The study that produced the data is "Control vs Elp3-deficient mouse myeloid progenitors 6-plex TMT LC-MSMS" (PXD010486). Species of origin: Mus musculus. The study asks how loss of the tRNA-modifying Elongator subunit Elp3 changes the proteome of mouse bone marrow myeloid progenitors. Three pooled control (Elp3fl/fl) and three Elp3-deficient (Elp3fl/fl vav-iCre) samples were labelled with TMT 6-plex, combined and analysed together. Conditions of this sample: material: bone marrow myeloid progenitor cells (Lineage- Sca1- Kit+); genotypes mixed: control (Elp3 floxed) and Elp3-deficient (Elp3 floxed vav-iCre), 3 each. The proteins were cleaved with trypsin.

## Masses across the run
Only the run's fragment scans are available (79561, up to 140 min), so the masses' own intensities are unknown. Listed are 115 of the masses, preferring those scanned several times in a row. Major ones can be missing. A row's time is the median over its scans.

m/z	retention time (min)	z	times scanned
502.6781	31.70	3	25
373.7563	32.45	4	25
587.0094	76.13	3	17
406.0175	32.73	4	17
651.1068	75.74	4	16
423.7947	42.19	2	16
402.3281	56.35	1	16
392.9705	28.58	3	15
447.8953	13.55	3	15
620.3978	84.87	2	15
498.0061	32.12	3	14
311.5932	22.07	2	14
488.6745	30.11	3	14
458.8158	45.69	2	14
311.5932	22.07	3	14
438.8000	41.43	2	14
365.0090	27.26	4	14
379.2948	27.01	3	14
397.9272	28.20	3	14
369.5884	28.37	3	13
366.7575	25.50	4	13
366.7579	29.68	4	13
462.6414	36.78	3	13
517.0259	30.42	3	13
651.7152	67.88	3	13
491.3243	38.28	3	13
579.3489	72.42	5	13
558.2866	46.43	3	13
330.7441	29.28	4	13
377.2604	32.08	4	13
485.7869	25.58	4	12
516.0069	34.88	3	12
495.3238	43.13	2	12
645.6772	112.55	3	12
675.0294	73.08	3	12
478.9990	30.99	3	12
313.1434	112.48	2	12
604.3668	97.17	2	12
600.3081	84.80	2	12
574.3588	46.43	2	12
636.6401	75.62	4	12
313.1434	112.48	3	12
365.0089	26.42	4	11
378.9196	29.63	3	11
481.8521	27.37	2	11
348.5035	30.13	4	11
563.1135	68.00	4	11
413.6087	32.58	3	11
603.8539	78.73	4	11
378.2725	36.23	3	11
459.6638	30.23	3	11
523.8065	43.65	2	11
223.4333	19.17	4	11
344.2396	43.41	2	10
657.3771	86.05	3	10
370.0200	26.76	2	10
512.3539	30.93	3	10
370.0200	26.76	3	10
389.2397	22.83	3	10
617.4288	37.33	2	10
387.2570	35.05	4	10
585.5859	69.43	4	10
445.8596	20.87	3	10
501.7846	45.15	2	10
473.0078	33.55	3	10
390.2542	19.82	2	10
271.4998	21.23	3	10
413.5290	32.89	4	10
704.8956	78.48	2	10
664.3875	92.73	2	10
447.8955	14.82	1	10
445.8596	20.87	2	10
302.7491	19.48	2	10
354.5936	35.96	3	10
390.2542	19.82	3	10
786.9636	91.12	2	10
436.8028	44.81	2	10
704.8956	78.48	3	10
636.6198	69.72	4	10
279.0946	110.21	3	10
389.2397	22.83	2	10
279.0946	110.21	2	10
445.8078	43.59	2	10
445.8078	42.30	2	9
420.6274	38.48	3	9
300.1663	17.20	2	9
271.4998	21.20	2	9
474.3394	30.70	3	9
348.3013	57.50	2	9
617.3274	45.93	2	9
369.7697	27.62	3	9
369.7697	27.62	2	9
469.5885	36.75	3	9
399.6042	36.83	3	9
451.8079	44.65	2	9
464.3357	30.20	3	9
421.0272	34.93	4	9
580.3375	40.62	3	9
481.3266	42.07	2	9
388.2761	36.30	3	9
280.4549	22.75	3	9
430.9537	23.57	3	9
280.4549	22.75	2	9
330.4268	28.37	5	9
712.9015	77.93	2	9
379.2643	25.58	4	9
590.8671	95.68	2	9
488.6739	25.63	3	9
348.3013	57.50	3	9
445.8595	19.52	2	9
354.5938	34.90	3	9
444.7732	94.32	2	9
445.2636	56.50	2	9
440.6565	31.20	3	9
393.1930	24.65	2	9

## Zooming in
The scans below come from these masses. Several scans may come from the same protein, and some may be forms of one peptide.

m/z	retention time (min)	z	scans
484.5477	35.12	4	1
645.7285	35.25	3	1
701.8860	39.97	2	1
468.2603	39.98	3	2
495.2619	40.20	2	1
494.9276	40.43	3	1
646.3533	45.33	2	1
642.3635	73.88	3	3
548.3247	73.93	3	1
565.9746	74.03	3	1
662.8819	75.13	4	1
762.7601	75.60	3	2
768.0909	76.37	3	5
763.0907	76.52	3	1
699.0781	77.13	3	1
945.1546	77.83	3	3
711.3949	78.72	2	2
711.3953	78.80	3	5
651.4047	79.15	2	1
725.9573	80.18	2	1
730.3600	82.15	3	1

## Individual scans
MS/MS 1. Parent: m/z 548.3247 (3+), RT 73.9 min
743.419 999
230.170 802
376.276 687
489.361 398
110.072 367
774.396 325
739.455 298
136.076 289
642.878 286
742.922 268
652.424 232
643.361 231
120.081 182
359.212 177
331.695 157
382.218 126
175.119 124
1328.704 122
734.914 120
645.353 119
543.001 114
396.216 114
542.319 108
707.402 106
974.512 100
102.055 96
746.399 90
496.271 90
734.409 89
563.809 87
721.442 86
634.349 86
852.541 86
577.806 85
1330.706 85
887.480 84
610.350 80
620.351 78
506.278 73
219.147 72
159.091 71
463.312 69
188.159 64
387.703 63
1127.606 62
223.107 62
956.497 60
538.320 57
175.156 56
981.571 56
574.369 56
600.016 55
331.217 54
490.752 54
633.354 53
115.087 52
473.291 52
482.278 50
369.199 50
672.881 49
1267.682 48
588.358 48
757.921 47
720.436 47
Ions assigned:
ion	m/z
y1	376.276
y2	489.361
y3	652.424
y4	739.455
y5	852.541
y6	981.571
y8(2+)	642.878
b1	359.212
b2	506.278
b3(2+)	331.695
b4(2+)	396.216
b6(2+)	496.271
b7(2+)	577.806
b8	1267.682
b8(2+)	634.349
y4-H2O	721.442
b3-NH3	645.353
b4-NH3	774.396
b4-NH3(2+)	387.703
b5-NH3	887.480
b6-NH3	974.512
a1	331.217
precursor-H2O(3+)	542.319
Imm-E	102.055
Imm-F	120.081
Imm-Y	136.076
cleaved tag	230.170
Putative IDs: {"[+229.1629]-EFREISYLK[+229.1629]": "99%"}

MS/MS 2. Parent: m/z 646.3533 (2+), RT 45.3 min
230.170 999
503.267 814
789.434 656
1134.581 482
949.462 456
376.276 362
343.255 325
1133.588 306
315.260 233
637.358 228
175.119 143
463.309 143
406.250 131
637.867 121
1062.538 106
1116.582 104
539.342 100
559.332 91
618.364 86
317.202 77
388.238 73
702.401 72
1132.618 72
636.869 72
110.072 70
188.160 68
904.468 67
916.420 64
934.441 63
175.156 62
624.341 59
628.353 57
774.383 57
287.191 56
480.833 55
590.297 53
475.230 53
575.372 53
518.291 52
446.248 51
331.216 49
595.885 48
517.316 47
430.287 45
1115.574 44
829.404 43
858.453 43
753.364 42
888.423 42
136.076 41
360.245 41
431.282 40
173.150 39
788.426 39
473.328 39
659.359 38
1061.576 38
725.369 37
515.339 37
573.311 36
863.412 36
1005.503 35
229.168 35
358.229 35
Ions assigned:
ion	m/z
y1	376.276
y2	539.342
y3	702.401
y4	789.434
y5	904.468
y6	1005.503
b1	287.191
b2	388.238
b3	503.267
b4	590.297
b5	753.364
b6	916.420
a2	360.245
a5	725.369
a6	888.423
Imm-Y	136.076
cleaved tag	230.170
Putative IDs: {"[+229.1629]-GTN[+0.9840]SYYK[+229.1629]": "99%"}

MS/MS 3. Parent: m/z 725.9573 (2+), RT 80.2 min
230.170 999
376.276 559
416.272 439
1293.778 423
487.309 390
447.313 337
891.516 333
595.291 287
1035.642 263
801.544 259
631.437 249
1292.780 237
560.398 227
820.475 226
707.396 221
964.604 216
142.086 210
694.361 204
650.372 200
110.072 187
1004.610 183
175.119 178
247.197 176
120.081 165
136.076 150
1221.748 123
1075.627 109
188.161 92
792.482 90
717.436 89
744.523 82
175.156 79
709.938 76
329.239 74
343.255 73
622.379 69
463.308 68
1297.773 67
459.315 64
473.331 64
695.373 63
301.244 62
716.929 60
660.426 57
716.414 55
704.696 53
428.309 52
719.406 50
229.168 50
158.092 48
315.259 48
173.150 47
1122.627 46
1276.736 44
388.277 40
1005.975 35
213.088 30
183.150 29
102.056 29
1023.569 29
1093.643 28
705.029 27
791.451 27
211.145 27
Ions assigned:
ion	m/z
y1	376.276
y2	447.313
y3	560.398
y4	631.437
y6	801.544
y8	1035.642
b1	329.239
b2	416.272
b4	650.372
b6	820.475
b7	891.516
a1	301.244
a2	388.277
a4	622.379
a6	792.482
Imm-Y	136.076
cleaved tag	230.170
Putative IDs: {"[+229.1629]-VSYAIGALAK[+229.1629]": "45%", "[+229.1629]-VSYAGIALAK[+229.1629]": "35%", "[+229.1629]-VSAYIGALAK[+229.1629]": "20%"}
The peaks leave doubt about the order of one residue pair.

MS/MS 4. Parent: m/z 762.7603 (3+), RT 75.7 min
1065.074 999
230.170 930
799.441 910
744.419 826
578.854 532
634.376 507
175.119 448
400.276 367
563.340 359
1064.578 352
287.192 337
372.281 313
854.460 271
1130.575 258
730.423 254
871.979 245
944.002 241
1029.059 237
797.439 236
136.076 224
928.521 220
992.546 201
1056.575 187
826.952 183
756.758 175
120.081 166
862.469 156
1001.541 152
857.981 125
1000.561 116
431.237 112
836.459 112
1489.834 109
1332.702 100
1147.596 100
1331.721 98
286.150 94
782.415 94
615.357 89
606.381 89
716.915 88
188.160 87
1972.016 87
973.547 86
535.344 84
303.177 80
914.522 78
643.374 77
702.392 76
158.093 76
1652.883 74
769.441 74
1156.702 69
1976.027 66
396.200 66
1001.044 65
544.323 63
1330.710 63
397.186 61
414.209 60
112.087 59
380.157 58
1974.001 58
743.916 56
Ions assigned:
ion	m/z
y1	175.119
y2	303.177
y3	431.237
y4	544.323
y5	615.357
y6	702.392
y7	799.441
y8	1156.702
y8(2+)	578.854
y9(2+)	643.374
y10(2+)	716.915
y11	1489.834
y12	1652.883
y12(2+)	826.952
y13(2+)	862.469
y14(2+)	944.002
b1	287.192
b2	400.276
b3	563.340
b4	634.376
b5	797.439
b6	854.460
b8	1130.575
b9(2+)	744.419
b11(2+)	836.459
b12(2+)	871.979
b13(2+)	928.521
b14(2+)	992.546
b15(2+)	1056.575
y1-NH3	158.093
y2-NH3	286.150
y3-NH3	414.209
y7-NH3	782.415
a2	372.281
a3	535.344
a4	606.381
a5	769.441
precursor-H2O(3+)	756.758
Imm-R-NH3	112.087
Imm-F	120.081
Imm-Y	136.076
cleaved tag	230.170
Putative IDs: {"[+229.1629]-GIYAYGFEK[+229.1629]PSAIQQR": "99%"}

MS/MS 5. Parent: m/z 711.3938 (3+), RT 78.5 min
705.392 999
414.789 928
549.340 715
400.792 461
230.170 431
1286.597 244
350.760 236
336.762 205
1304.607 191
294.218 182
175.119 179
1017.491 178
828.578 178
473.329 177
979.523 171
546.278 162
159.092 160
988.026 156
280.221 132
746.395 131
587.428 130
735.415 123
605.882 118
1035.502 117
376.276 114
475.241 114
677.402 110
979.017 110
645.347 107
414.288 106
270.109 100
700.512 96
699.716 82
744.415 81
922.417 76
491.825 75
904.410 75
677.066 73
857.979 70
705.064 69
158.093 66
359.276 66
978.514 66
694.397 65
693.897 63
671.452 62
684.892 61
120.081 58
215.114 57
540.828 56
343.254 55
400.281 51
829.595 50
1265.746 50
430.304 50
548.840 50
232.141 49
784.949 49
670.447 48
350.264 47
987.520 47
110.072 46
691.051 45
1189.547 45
Ions assigned: -
Putative IDs: unassigned

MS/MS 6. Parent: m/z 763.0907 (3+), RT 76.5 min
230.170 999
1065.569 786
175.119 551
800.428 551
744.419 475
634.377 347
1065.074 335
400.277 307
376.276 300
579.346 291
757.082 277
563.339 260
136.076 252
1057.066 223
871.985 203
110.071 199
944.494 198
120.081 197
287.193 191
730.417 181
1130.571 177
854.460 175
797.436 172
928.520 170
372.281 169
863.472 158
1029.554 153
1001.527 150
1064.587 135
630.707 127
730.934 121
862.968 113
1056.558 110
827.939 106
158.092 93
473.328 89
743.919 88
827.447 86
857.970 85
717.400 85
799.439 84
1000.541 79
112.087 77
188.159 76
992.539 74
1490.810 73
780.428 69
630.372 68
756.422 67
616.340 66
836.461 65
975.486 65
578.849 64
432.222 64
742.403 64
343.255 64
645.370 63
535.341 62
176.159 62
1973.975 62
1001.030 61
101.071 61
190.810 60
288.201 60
Compared with scan 4, this peptide measures about 0.99 Da heavier. Shared peaks include scan 4's b6, b8, b9(2+), b11(2+), b12(2+), b13(2+), b14(2+) and y1. Moved by the same mass, divided by the ion's charge: that scan's b15(2+) to 1057.066, y3 to 432.222, y5 to 616.340, y7 to 800.428, y8(2+) to 579.346.
Ions assigned:
ion	m/z
y1	175.119
y3	432.222
y5	616.340
y7	800.428
y8(2+)	579.346
y10(2+)	717.400
y11	1490.810
y12(2+)	827.447
y13(2+)	862.968
y14(2+)	944.494
y15(2+)	1001.030
b1	287.193
b2	400.277
b3	563.339
b4	634.377
b5	797.436
b6	854.460
b7	1001.527
b8	1130.571
b9(2+)	744.419
b11(2+)	836.461
b12(2+)	871.985
b13(2+)	928.520
b14(2+)	992.539
b15(2+)	1057.066
y1-NH3	158.092
b11-NH3(2+)	827.939
b12-NH3(2+)	863.472
a2	372.281
a3	535.341
precursor-H2O(3+)	757.082
Imm-Q	101.071
Imm-R-NH3	112.087
Imm-F	120.081
Imm-Y	136.076
cleaved tag	230.170
Putative IDs: {"[+229.1629]-GIYAYGFEK[+229.1629]PSAIQQ[+0.9840]R": "85%", "[+229.1629]-GIYAYGFEK[+229.1629]PSAIQ[+0.9840]QR": "15%"}
These differ only in where the modification sits.

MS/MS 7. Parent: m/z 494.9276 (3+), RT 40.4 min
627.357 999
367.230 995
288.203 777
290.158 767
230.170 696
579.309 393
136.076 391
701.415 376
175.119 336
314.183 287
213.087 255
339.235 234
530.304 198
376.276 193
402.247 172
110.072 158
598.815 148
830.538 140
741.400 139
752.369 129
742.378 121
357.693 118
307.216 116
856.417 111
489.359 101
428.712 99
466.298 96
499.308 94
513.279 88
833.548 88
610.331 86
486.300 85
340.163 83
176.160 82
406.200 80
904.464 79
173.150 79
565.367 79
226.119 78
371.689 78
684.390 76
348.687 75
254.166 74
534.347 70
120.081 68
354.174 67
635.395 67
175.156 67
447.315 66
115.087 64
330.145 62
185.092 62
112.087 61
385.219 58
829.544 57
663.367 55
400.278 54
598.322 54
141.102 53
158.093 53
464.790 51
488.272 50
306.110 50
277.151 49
Ions assigned:
ion	m/z
y1	175.119
y2	288.203
y3	402.247
y4	530.304
y5	627.357
y5(2+)	314.183
y6	741.400
y7	904.464
b1	367.230
b3	579.309
b3(2+)	290.158
b4	742.378
b4(2+)	371.689
b5	856.417
b5(2+)	428.712
y1-NH3	158.093
y3-NH3	385.219
y4-NH3	513.279
y5-NH3	610.331
a1	339.235
internal PD-CO	185.092
internal PD	213.087
internal PQ	226.119
internal NPQ	340.163
Imm-H	110.072
Imm-R-NH3	112.087
Imm-Y	136.076
cleaved tag	230.170
Putative IDs: {"[+229.1629]-HPDYNPQNIR": "99%"}

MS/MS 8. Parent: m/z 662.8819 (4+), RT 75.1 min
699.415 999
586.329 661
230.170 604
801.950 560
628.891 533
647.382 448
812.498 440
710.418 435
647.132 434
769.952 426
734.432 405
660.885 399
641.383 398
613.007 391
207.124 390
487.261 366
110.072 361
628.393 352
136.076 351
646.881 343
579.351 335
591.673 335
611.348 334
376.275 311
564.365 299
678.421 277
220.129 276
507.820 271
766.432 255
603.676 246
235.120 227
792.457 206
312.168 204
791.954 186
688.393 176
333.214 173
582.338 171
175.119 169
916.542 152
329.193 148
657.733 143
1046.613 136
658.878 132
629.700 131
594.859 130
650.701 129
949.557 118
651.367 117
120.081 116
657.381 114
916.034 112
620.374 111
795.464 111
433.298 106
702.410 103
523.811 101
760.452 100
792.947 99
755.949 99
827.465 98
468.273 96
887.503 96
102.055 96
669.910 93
Ions assigned:
ion	m/z
y1	175.119
y3	329.193
y5	487.261
y6	586.329
y7	699.415
y8	812.498
y9	949.557
y10	1046.613
y10(2+)	523.811
b4	657.381
b5(2+)	507.820
b6(2+)	564.365
b7(2+)	628.393
b9(2+)	766.432
b10(2+)	801.950
b12(3+)	613.007
b13(3+)	650.701
b14(3+)	688.393
y3-NH3	312.168
b10-H2O(2+)	792.947
precursor-CH4SO(4+)	646.881
Imm-E	102.055
Imm-H	110.072
cleaved tag	230.170
b7(2+) iso1	628.891
precursor-CH4SO(4+) iso1	647.132
precursor-CH4SO(4+) iso2	647.382
Putative IDs: {"[+229.1629]-AEVQK[+229.1629]LQM[+15.9949]EAPHIIVGTPGR": "99%"}

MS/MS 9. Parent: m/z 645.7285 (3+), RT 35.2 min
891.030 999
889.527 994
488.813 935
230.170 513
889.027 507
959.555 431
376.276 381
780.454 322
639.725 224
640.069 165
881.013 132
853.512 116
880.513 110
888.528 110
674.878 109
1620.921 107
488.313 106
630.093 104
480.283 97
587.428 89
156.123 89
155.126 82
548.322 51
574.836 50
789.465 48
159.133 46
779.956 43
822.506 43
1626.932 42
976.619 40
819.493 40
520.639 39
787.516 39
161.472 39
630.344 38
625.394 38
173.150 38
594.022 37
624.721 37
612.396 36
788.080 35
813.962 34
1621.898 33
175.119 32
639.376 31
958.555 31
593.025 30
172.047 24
Ions assigned:
ion	m/z
y1	376.276
y3	548.322
y5	976.619
y5(2+)	488.813
y7(2+)	574.836
y9(2+)	674.878
b1	587.428
b3	787.516
b5	959.555
b5(2+)	480.283
b9(2+)	780.454
precursor-H2O(3+)	639.725
cleaved tag	230.170
Putative IDs: {"[+229.1629]-K[+229.1629]AEGDAK[+229.1629]GDK[+229.1629]": "95%"}

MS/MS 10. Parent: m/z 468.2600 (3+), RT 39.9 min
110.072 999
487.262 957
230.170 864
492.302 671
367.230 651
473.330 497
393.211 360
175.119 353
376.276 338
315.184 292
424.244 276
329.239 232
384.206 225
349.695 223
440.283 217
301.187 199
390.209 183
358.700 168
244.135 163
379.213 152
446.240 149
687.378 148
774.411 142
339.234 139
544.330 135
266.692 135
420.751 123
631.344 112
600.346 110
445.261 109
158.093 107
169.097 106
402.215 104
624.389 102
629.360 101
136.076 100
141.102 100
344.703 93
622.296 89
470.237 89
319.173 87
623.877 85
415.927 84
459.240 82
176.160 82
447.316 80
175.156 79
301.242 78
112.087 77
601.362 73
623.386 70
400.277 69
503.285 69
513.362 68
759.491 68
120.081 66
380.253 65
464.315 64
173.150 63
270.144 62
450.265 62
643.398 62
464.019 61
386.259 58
Ions assigned:
ion	m/z
y1	175.119
y3	319.173
y4	390.209
y5	487.262
y5(2+)	244.135
y6	600.346
y7	687.378
y8	774.411
b1	329.239
b2	492.302
b3	629.360
b3(2+)	315.184
b4(2+)	358.700
b5(2+)	402.215
y1-NH3	158.093
y5-NH3	470.237
b4-H2O(2+)	349.695
b5-H2O(2+)	393.211
a1	301.242
a3	601.362
internal PA-CO	141.102
internal PA	169.097
Imm-H	110.072
Imm-R-NH3	112.087
Imm-Y	136.076
cleaved tag	230.170
Putative IDs: {"[+229.1629]-VYHSSLPASGR": "99%"}

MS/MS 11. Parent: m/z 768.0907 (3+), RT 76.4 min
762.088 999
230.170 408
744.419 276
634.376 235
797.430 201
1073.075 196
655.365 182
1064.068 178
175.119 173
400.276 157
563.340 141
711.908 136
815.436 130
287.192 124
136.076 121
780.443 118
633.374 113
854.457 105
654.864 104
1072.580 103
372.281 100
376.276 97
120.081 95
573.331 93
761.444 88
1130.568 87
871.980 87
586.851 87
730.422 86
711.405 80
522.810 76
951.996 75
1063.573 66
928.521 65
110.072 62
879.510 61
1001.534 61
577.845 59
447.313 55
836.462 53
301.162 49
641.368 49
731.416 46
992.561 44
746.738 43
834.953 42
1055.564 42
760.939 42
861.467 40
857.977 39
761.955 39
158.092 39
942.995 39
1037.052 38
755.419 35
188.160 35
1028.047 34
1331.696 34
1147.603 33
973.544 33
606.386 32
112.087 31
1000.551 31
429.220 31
Ions assigned: -
Putative IDs: no reliable match

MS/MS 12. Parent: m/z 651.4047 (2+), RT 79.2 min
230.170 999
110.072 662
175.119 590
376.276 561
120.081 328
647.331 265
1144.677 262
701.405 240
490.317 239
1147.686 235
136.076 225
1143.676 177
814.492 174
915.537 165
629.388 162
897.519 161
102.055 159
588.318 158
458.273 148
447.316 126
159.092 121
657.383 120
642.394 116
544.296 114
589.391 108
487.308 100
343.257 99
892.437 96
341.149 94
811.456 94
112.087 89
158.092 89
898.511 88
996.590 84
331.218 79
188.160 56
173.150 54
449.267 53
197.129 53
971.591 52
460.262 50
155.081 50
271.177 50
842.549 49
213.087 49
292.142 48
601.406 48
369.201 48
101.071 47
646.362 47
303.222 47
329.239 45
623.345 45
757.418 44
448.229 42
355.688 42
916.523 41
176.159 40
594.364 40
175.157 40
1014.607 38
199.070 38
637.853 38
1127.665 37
Ions assigned:
ion	m/z
y1	175.119
y5	601.406
y7	842.549
y8	971.591
b1	331.218
b2	460.262
b3	588.318
b4	701.405
b5	814.492
b6	915.537
b7	1014.607
y1-NH3	158.092
y2-NH3	271.177
b6-H2O	897.519
b6-NH3	898.511
b7-H2O	996.590
a1	303.222
precursor-H2O(2+)	642.394
Imm-Q	101.071
Imm-R-NH3	112.087
cleaved tag	230.170
Putative IDs: {"[+229.1629]-TQ[+0.9840]QLITVLR": "99%"}

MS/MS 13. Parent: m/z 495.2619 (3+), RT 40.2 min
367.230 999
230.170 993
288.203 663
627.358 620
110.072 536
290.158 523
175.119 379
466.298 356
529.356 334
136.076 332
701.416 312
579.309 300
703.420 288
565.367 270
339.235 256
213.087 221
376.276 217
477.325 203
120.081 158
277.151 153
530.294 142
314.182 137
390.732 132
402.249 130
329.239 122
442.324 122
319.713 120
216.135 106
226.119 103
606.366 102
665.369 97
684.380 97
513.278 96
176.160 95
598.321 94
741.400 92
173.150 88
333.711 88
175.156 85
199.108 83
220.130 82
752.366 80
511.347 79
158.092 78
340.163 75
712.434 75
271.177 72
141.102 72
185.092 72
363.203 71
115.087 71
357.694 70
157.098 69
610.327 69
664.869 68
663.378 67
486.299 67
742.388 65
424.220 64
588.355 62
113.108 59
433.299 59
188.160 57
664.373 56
Ions assigned:
ion	m/z
y1	175.119
y2	288.203
y3	402.249
y5	627.358
y5(2+)	314.182
y6	741.400
b1	367.230
b3	579.309
b3(2+)	290.158
y1-NH3	158.092
y2-NH3	271.177
y4-NH3	513.278
y5-NH3	610.327
a1	339.235
internal PD-CO	185.092
internal PD	213.087
internal PQ	226.119
internal NPQ	340.163
Imm-H	110.072
Imm-Y	136.076
cleaved tag	230.170
Putative IDs: {"[+229.1629]-HPDYNPQNIR with an M+1 precursor": "99%"}

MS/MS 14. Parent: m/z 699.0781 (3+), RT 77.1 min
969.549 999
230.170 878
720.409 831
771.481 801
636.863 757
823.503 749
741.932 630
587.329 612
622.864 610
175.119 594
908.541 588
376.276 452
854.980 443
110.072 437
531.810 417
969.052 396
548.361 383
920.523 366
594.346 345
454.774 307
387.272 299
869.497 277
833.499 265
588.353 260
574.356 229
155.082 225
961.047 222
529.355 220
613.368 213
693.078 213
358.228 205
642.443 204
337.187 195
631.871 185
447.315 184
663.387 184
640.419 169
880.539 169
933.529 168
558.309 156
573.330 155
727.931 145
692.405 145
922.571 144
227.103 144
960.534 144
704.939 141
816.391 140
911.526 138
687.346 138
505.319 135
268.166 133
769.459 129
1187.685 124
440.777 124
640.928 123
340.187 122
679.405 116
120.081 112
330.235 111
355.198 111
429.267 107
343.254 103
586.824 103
Ions assigned:
ion	m/z
y1	175.119
y3	387.272
y5	613.368
y7	823.503
y8	922.571
y9(2+)	640.419
y10(2+)	704.939
y11(2+)	769.459
y13(2+)	869.497
b1	358.228
b2	429.267
b3	558.309
b4	687.346
b5	816.391
b6(2+)	587.329
b7(2+)	636.863
b9(2+)	741.932
b11(2+)	854.980
b12(2+)	911.526
b13(2+)	961.047
a1	330.235
precursor-H2O(3+)	693.078
internal LPE	340.187
cleaved tag	230.170
Putative IDs: {"[+229.1629]-QAEEEK[+229.1629]VPLPELVR": "99%"}

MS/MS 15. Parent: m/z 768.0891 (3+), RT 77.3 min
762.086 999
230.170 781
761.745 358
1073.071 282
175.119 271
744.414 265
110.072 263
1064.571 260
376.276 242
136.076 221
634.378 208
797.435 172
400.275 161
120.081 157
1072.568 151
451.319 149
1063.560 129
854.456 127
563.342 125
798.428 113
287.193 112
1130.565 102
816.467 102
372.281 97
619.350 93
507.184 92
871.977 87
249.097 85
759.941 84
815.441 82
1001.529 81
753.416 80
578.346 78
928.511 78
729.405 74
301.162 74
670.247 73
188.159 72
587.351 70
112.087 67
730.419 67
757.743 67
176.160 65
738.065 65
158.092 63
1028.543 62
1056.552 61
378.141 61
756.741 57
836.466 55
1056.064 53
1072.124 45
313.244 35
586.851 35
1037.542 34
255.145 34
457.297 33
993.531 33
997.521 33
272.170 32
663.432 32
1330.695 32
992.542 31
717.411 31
Ions assigned: -
Putative IDs: no reliable match

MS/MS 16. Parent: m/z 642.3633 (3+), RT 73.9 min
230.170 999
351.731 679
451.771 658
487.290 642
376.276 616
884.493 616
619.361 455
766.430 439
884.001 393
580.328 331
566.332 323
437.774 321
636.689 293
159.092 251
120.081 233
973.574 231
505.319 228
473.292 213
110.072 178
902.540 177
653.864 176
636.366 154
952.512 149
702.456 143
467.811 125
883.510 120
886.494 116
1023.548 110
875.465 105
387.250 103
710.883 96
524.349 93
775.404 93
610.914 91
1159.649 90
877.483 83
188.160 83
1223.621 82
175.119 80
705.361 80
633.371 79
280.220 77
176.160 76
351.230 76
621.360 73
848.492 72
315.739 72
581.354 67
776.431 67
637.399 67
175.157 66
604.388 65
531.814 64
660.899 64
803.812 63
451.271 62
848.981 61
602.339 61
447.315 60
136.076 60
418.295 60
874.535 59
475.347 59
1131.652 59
Ions assigned:
ion	m/z
y1	376.276
y2	505.319
y3	619.361
y4	766.430
y5	952.512
y6	1023.548
y8	1223.621
b2	702.456
b2(2+)	351.731
b3(2+)	387.250
b4	902.540
b4(2+)	451.771
b5	973.574
b5(2+)	487.290
b6	1159.649
b6(2+)	580.328
b7(2+)	653.864
b8(2+)	710.883
b9(2+)	775.404
y3-NH3	602.339
a4	874.535
a6	1131.652
precursor-NH3(3+)	636.689
Imm-F	120.081
Imm-W	159.092
cleaved tag	230.170
Putative IDs: {"[+229.1629]-K[+229.1629]DAEAWFNEK[+229.1629]": "99%"}

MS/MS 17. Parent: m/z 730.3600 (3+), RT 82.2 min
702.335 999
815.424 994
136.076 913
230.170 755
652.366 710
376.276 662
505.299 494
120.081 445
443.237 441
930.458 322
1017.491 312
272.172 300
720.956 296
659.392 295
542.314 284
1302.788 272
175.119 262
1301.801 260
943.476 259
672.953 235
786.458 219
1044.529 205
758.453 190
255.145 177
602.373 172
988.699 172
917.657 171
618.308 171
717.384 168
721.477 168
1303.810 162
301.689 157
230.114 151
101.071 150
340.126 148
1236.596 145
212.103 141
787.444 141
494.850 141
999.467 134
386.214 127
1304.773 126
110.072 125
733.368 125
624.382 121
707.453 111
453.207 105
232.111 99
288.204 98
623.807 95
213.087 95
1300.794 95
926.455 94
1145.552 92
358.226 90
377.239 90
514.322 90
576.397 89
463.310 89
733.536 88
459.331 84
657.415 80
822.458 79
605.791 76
Ions assigned:
ion	m/z
y1	175.119
y2	272.172
y3	386.214
y4	443.237
y6	702.335
y8	943.476
y9	1044.529
b1	377.239
b2	505.299
b3	652.366
b4	815.424
b5	930.458
b6	1017.491
b7	1145.552
y2-NH3	255.145
y8-NH3	926.455
internal NP	212.103
internal QT	230.114
Imm-Q	101.071
Imm-F	120.081
Imm-Y	136.076
cleaved tag	230.170
Putative IDs: {"[+229.1629]-FQFYN[+0.9840]SQTQIC[+57.0215]VGNPR": "98%"}

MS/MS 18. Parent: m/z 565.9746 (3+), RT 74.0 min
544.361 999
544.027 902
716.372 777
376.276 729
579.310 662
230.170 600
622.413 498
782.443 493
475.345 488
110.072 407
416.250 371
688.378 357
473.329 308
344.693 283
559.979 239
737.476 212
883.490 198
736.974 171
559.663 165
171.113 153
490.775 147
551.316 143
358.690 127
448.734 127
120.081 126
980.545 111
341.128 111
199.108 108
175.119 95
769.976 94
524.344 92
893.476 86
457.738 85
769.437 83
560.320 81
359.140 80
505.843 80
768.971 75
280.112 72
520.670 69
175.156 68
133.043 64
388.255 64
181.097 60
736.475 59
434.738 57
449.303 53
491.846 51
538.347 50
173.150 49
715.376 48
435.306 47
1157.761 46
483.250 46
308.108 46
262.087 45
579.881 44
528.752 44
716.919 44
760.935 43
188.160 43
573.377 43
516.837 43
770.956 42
Ions assigned:
ion	m/z
y1	376.276
y2	475.345
y3	622.413
y4	782.443
y5	883.490
y6	980.545
y6(2+)	490.775
b1	416.250
b2	579.310
b3	716.372
b3(2+)	358.690
b5(2+)	457.738
b5-H2O(2+)	448.734
b6-H2O(2+)	528.752
a1	388.255
a2	551.316
a3	688.378
internal PT-CO	171.113
internal PT-H2O	181.097
internal PT	199.108
internal TC[+57.0215]	262.087
internal C[+57.0215]F-CO	280.112
internal C[+57.0215]F	308.108
internal PTC[+57.0215]-H2O	341.128
internal PTC[+57.0215]	359.140
Imm-H	110.072
Imm-F	120.081
Imm-C(cam)	133.043
cleaved tag	230.170
Putative IDs: {"[+229.1629]-WYHPTC[+57.0215]FVK[+229.1629]": "99%"}

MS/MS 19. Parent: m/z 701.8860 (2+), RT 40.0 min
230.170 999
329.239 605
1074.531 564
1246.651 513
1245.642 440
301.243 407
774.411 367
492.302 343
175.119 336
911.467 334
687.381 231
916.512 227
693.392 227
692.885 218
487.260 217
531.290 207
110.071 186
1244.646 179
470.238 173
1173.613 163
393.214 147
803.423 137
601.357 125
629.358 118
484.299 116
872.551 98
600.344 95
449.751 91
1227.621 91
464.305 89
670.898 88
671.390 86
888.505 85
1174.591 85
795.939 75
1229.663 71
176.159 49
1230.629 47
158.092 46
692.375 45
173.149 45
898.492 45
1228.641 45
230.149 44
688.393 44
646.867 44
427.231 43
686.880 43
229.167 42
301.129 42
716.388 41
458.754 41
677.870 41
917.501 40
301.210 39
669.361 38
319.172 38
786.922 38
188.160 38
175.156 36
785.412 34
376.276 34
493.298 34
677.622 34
Same neutral mass as scan 10, in a different charge state and at about the same time. The peaks in common include that scan's b2, b3, y1, y3, y5, y6, y7 and y8.
Ions assigned:
ion	m/z
y1	175.119
y3	319.172
y5	487.260
y6	600.344
y7	687.381
y8	774.411
y9	911.467
y10	1074.531
b1	329.239
b2	492.302
b3	629.358
b4	716.388
b5	803.423
b6	916.512
b6(2+)	458.754
b10	1228.641
y1-NH3	158.092
y5-NH3	470.238
y7-H2O	669.361
b5-H2O	785.412
b5-H2O(2+)	393.214
b6-H2O	898.492
b6-H2O(2+)	449.751
a1	301.243
a2	464.305
a3	601.357
a4	688.393
precursor-H2O(2+)	692.885
internal YH	301.129
Imm-H	110.071
cleaved tag	230.170
precursor-H2O(2+) iso1	693.392
Putative IDs: {"[+229.1629]-VYHSSLPASGR": "99%"}

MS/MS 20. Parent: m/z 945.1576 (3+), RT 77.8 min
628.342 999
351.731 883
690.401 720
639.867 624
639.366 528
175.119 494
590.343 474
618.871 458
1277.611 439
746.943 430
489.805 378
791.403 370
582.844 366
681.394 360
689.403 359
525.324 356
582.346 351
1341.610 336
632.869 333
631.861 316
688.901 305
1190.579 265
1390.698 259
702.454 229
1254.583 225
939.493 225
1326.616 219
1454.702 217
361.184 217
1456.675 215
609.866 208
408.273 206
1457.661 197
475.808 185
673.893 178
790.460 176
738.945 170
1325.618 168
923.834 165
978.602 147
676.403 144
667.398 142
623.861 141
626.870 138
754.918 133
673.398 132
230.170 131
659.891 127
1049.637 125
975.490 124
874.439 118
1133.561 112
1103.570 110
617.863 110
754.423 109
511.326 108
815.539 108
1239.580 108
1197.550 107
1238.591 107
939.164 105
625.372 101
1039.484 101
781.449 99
Ions assigned:
ion	m/z
y1	175.119
y3	361.184
y6	628.342
y7	791.403
y12	1238.591
y13	1325.618
b2	702.454
b2(2+)	351.731
b3	815.539
b3(2+)	408.273
b4	978.602
b4(2+)	489.805
b5	1049.637
b5(2+)	525.324
b6(2+)	582.346
b7(2+)	639.366
b8(2+)	688.901
b9(2+)	754.423
cleaved tag	230.170
b6(2+) iso1	582.844
b7(2+) iso1	639.867
b8(2+) iso1	689.403
b9(2+) iso1	754.918
y13 iso1	1326.616
Putative IDs: {"[+229.1629]-K[+229.1629]DLYANNVMSGGTTMYPGIADR with an M+1 precursor": "85%", "[+229.1629]-K[+229.1629]DLYANTDLSGGTTM[+15.9949]YPGIADR": "5%"}

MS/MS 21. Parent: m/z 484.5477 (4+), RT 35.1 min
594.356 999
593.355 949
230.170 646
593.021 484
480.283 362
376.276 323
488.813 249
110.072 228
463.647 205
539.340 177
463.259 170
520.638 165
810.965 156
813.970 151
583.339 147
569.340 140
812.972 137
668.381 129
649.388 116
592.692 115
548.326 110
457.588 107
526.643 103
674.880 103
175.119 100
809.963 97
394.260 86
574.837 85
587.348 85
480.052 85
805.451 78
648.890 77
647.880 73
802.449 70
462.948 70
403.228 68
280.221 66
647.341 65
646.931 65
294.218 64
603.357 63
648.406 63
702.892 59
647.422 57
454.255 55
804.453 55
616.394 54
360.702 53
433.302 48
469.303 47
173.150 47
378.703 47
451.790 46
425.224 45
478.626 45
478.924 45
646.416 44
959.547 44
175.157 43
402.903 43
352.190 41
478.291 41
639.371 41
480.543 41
Same neutral mass as scan 9, in a different charge state and at about the same time. Shared peaks include scan 9's b5, b5(2+), y1, y3, y5(2+), y7(2+) and y9(2+).
Ions assigned:
ion	m/z
y1	376.276
y3	548.326
y5(2+)	488.813
y7(2+)	574.837
y9(2+)	674.880
b1(2+)	294.218
b3(2+)	394.260
b5	959.547
b5(2+)	480.283
b9(3+)	520.638
precursor-H2O(4+)	480.052
cleaved tag	230.170
Putative IDs: {"[+229.1629]-K[+229.1629]AEGDAK[+229.1629]GDK[+229.1629]": "99%"}

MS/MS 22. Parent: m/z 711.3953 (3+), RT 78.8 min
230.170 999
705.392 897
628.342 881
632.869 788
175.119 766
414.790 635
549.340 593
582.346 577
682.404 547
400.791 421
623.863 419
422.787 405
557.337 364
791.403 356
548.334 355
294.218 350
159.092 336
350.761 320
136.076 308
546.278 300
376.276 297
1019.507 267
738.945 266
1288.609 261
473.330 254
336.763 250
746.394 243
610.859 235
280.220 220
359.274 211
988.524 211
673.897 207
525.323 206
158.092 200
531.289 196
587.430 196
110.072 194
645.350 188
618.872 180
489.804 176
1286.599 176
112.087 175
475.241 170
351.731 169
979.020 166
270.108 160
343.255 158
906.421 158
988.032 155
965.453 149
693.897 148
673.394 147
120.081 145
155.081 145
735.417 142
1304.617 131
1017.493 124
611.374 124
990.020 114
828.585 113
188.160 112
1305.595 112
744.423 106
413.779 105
Ions assigned:
ion	m/z
y1	175.119
y4	475.241
y5	546.278
y6	645.350
y7	746.394
y8	906.421
y9	1019.507
y12	1304.617
b1	587.430
b1(2+)	294.218
b2(2+)	350.761
b3(2+)	414.790
b6(2+)	557.337
b8(2+)	693.897
b9(2+)	744.423
y1-NH3	158.092
y12-H2O	1286.599
b6-H2O(2+)	548.334
b9-H2O(2+)	735.417
precursor-H2O(3+)	705.392
Imm-R-NH3	112.087
Imm-W	159.092
cleaved tag	230.170
Putative IDs: {"[+229.1629]-K[+229.1629]LQP[+15.9949]GDLC[+57.0215]TVAGWGR": "70%"}

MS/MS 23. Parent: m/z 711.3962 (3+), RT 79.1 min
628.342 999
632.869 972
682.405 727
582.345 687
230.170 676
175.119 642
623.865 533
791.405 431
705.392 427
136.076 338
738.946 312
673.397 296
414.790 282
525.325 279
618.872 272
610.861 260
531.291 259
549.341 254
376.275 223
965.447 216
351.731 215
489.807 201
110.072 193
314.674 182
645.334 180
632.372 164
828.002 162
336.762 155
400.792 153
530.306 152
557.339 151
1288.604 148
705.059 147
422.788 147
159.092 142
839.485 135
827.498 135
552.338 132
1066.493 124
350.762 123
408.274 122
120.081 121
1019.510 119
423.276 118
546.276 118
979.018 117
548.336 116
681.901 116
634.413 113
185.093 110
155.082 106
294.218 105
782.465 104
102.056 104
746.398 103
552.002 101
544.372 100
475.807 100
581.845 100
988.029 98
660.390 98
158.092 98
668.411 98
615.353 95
Ions assigned:
ion	m/z
y1	175.119
y5	546.276
y7	746.398
y9	1019.510
b1(2+)	294.218
b2(2+)	350.762
b3(2+)	414.790
b6(2+)	557.339
y1-NH3	158.092
b6-H2O(2+)	548.336
precursor-H2O(3+)	705.392
Imm-W	159.092
cleaved tag	230.170
Putative IDs: {"[+229.1629]-K[+229.1629]LQP[+15.9949]GDLC[+57.0215]TVAGWGR": "60%"}

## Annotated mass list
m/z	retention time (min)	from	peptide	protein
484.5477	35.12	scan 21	[+229.1629]-K[+229.1629]AEGDAK[+229.1629]GDK[+229.1629]	Hmgn2
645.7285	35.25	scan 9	[+229.1629]-K[+229.1629]AEGDAK[+229.1629]GDK[+229.1629]	Hmgn2
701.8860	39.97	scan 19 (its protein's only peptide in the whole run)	[+229.1629]-VYHSSLPASGR	Tapbp (rests on one peptide)
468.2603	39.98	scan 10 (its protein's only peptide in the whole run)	[+229.1629]-VYHSSLPASGR	Tapbp (rests on one peptide)
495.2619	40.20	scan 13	[+229.1629]-HPDYNPQNIR with an M+1 precursor	Ctsg
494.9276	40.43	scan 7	[+229.1629]-HPDYNPQNIR	Ctsg
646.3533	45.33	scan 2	[+229.1629]-GTN[+0.9840]SYYK[+229.1629]	Parp1
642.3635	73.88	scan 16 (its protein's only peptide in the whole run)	[+229.1629]-K[+229.1629]DAEAWFNEK[+229.1629]	KRT10 of Homo sapiens (or a close relative), a contaminant (rests on one peptide)
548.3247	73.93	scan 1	[+229.1629]-EFREISYLK[+229.1629]	Parp1
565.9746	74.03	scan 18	[+229.1629]-WYHPTC[+57.0215]FVK[+229.1629]	Parp1
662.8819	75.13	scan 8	[+229.1629]-AEVQK[+229.1629]LQM[+15.9949]EAPHIIVGTPGR	Eif4a1
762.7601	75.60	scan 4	[+229.1629]-GIYAYGFEK[+229.1629]PSAIQQR	Eif4a1 (or a close relative)
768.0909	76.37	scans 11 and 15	unassigned	-
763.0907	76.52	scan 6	[+229.1629]-GIYAYGFEK[+229.1629]PSAIQQ[+0.9840]R (site uncertain)	Eif4a1 (or a close relative)
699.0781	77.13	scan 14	[+229.1629]-QAEEEK[+229.1629]VPLPELVR	Usp5
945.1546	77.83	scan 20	[+229.1629]-K[+229.1629]DLYANNVMSGGTTMYPGIADR with an M+1 precursor	Acta1
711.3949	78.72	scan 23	[+229.1629]-K[+229.1629]LQP[+15.9949]GDLC[+57.0215]TVAGWGR (uncertain)	Ctsg, if the peptide is right
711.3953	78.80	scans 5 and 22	[+229.1629]-K[+229.1629]LQP[+15.9949]GDLC[+57.0215]TVAGWGR (uncertain)	Ctsg, if the peptide is right
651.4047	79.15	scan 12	[+229.1629]-TQ[+0.9840]QLITVLR	Ctsg
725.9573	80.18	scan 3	[+229.1629]-VSYAIGALAK[+229.1629] (only a guess)	Myh7, if the peptide is right
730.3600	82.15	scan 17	[+229.1629]-FQFYN[+0.9840]SQTQIC[+57.0215]VGNPR	Ctsg

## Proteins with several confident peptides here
- Scans 1, 2 and 18: 3 peptides of Poly [ADP-ribose] polymerase 1 (Parp1, P11103). These scans cover residues 157-165, 338-346 and 564-570 of its 1013 residues.
- Scans 4, 6 and 8: 2 peptides of Eukaryotic initiation factor 4A-I (Eif4a1, P60843). These scans cover residues 46-61 and 142-161 of its 406 residues. 1 of the peptides could also come from a close relative.
- Scans 7, 12, 13 and 17: 3 peptides of Cathepsin G (Ctsg, P28293). These scans cover residues 85-93, 97-106 and 176-191 of its 261 residues. Scans 22 and 23 may belong here too.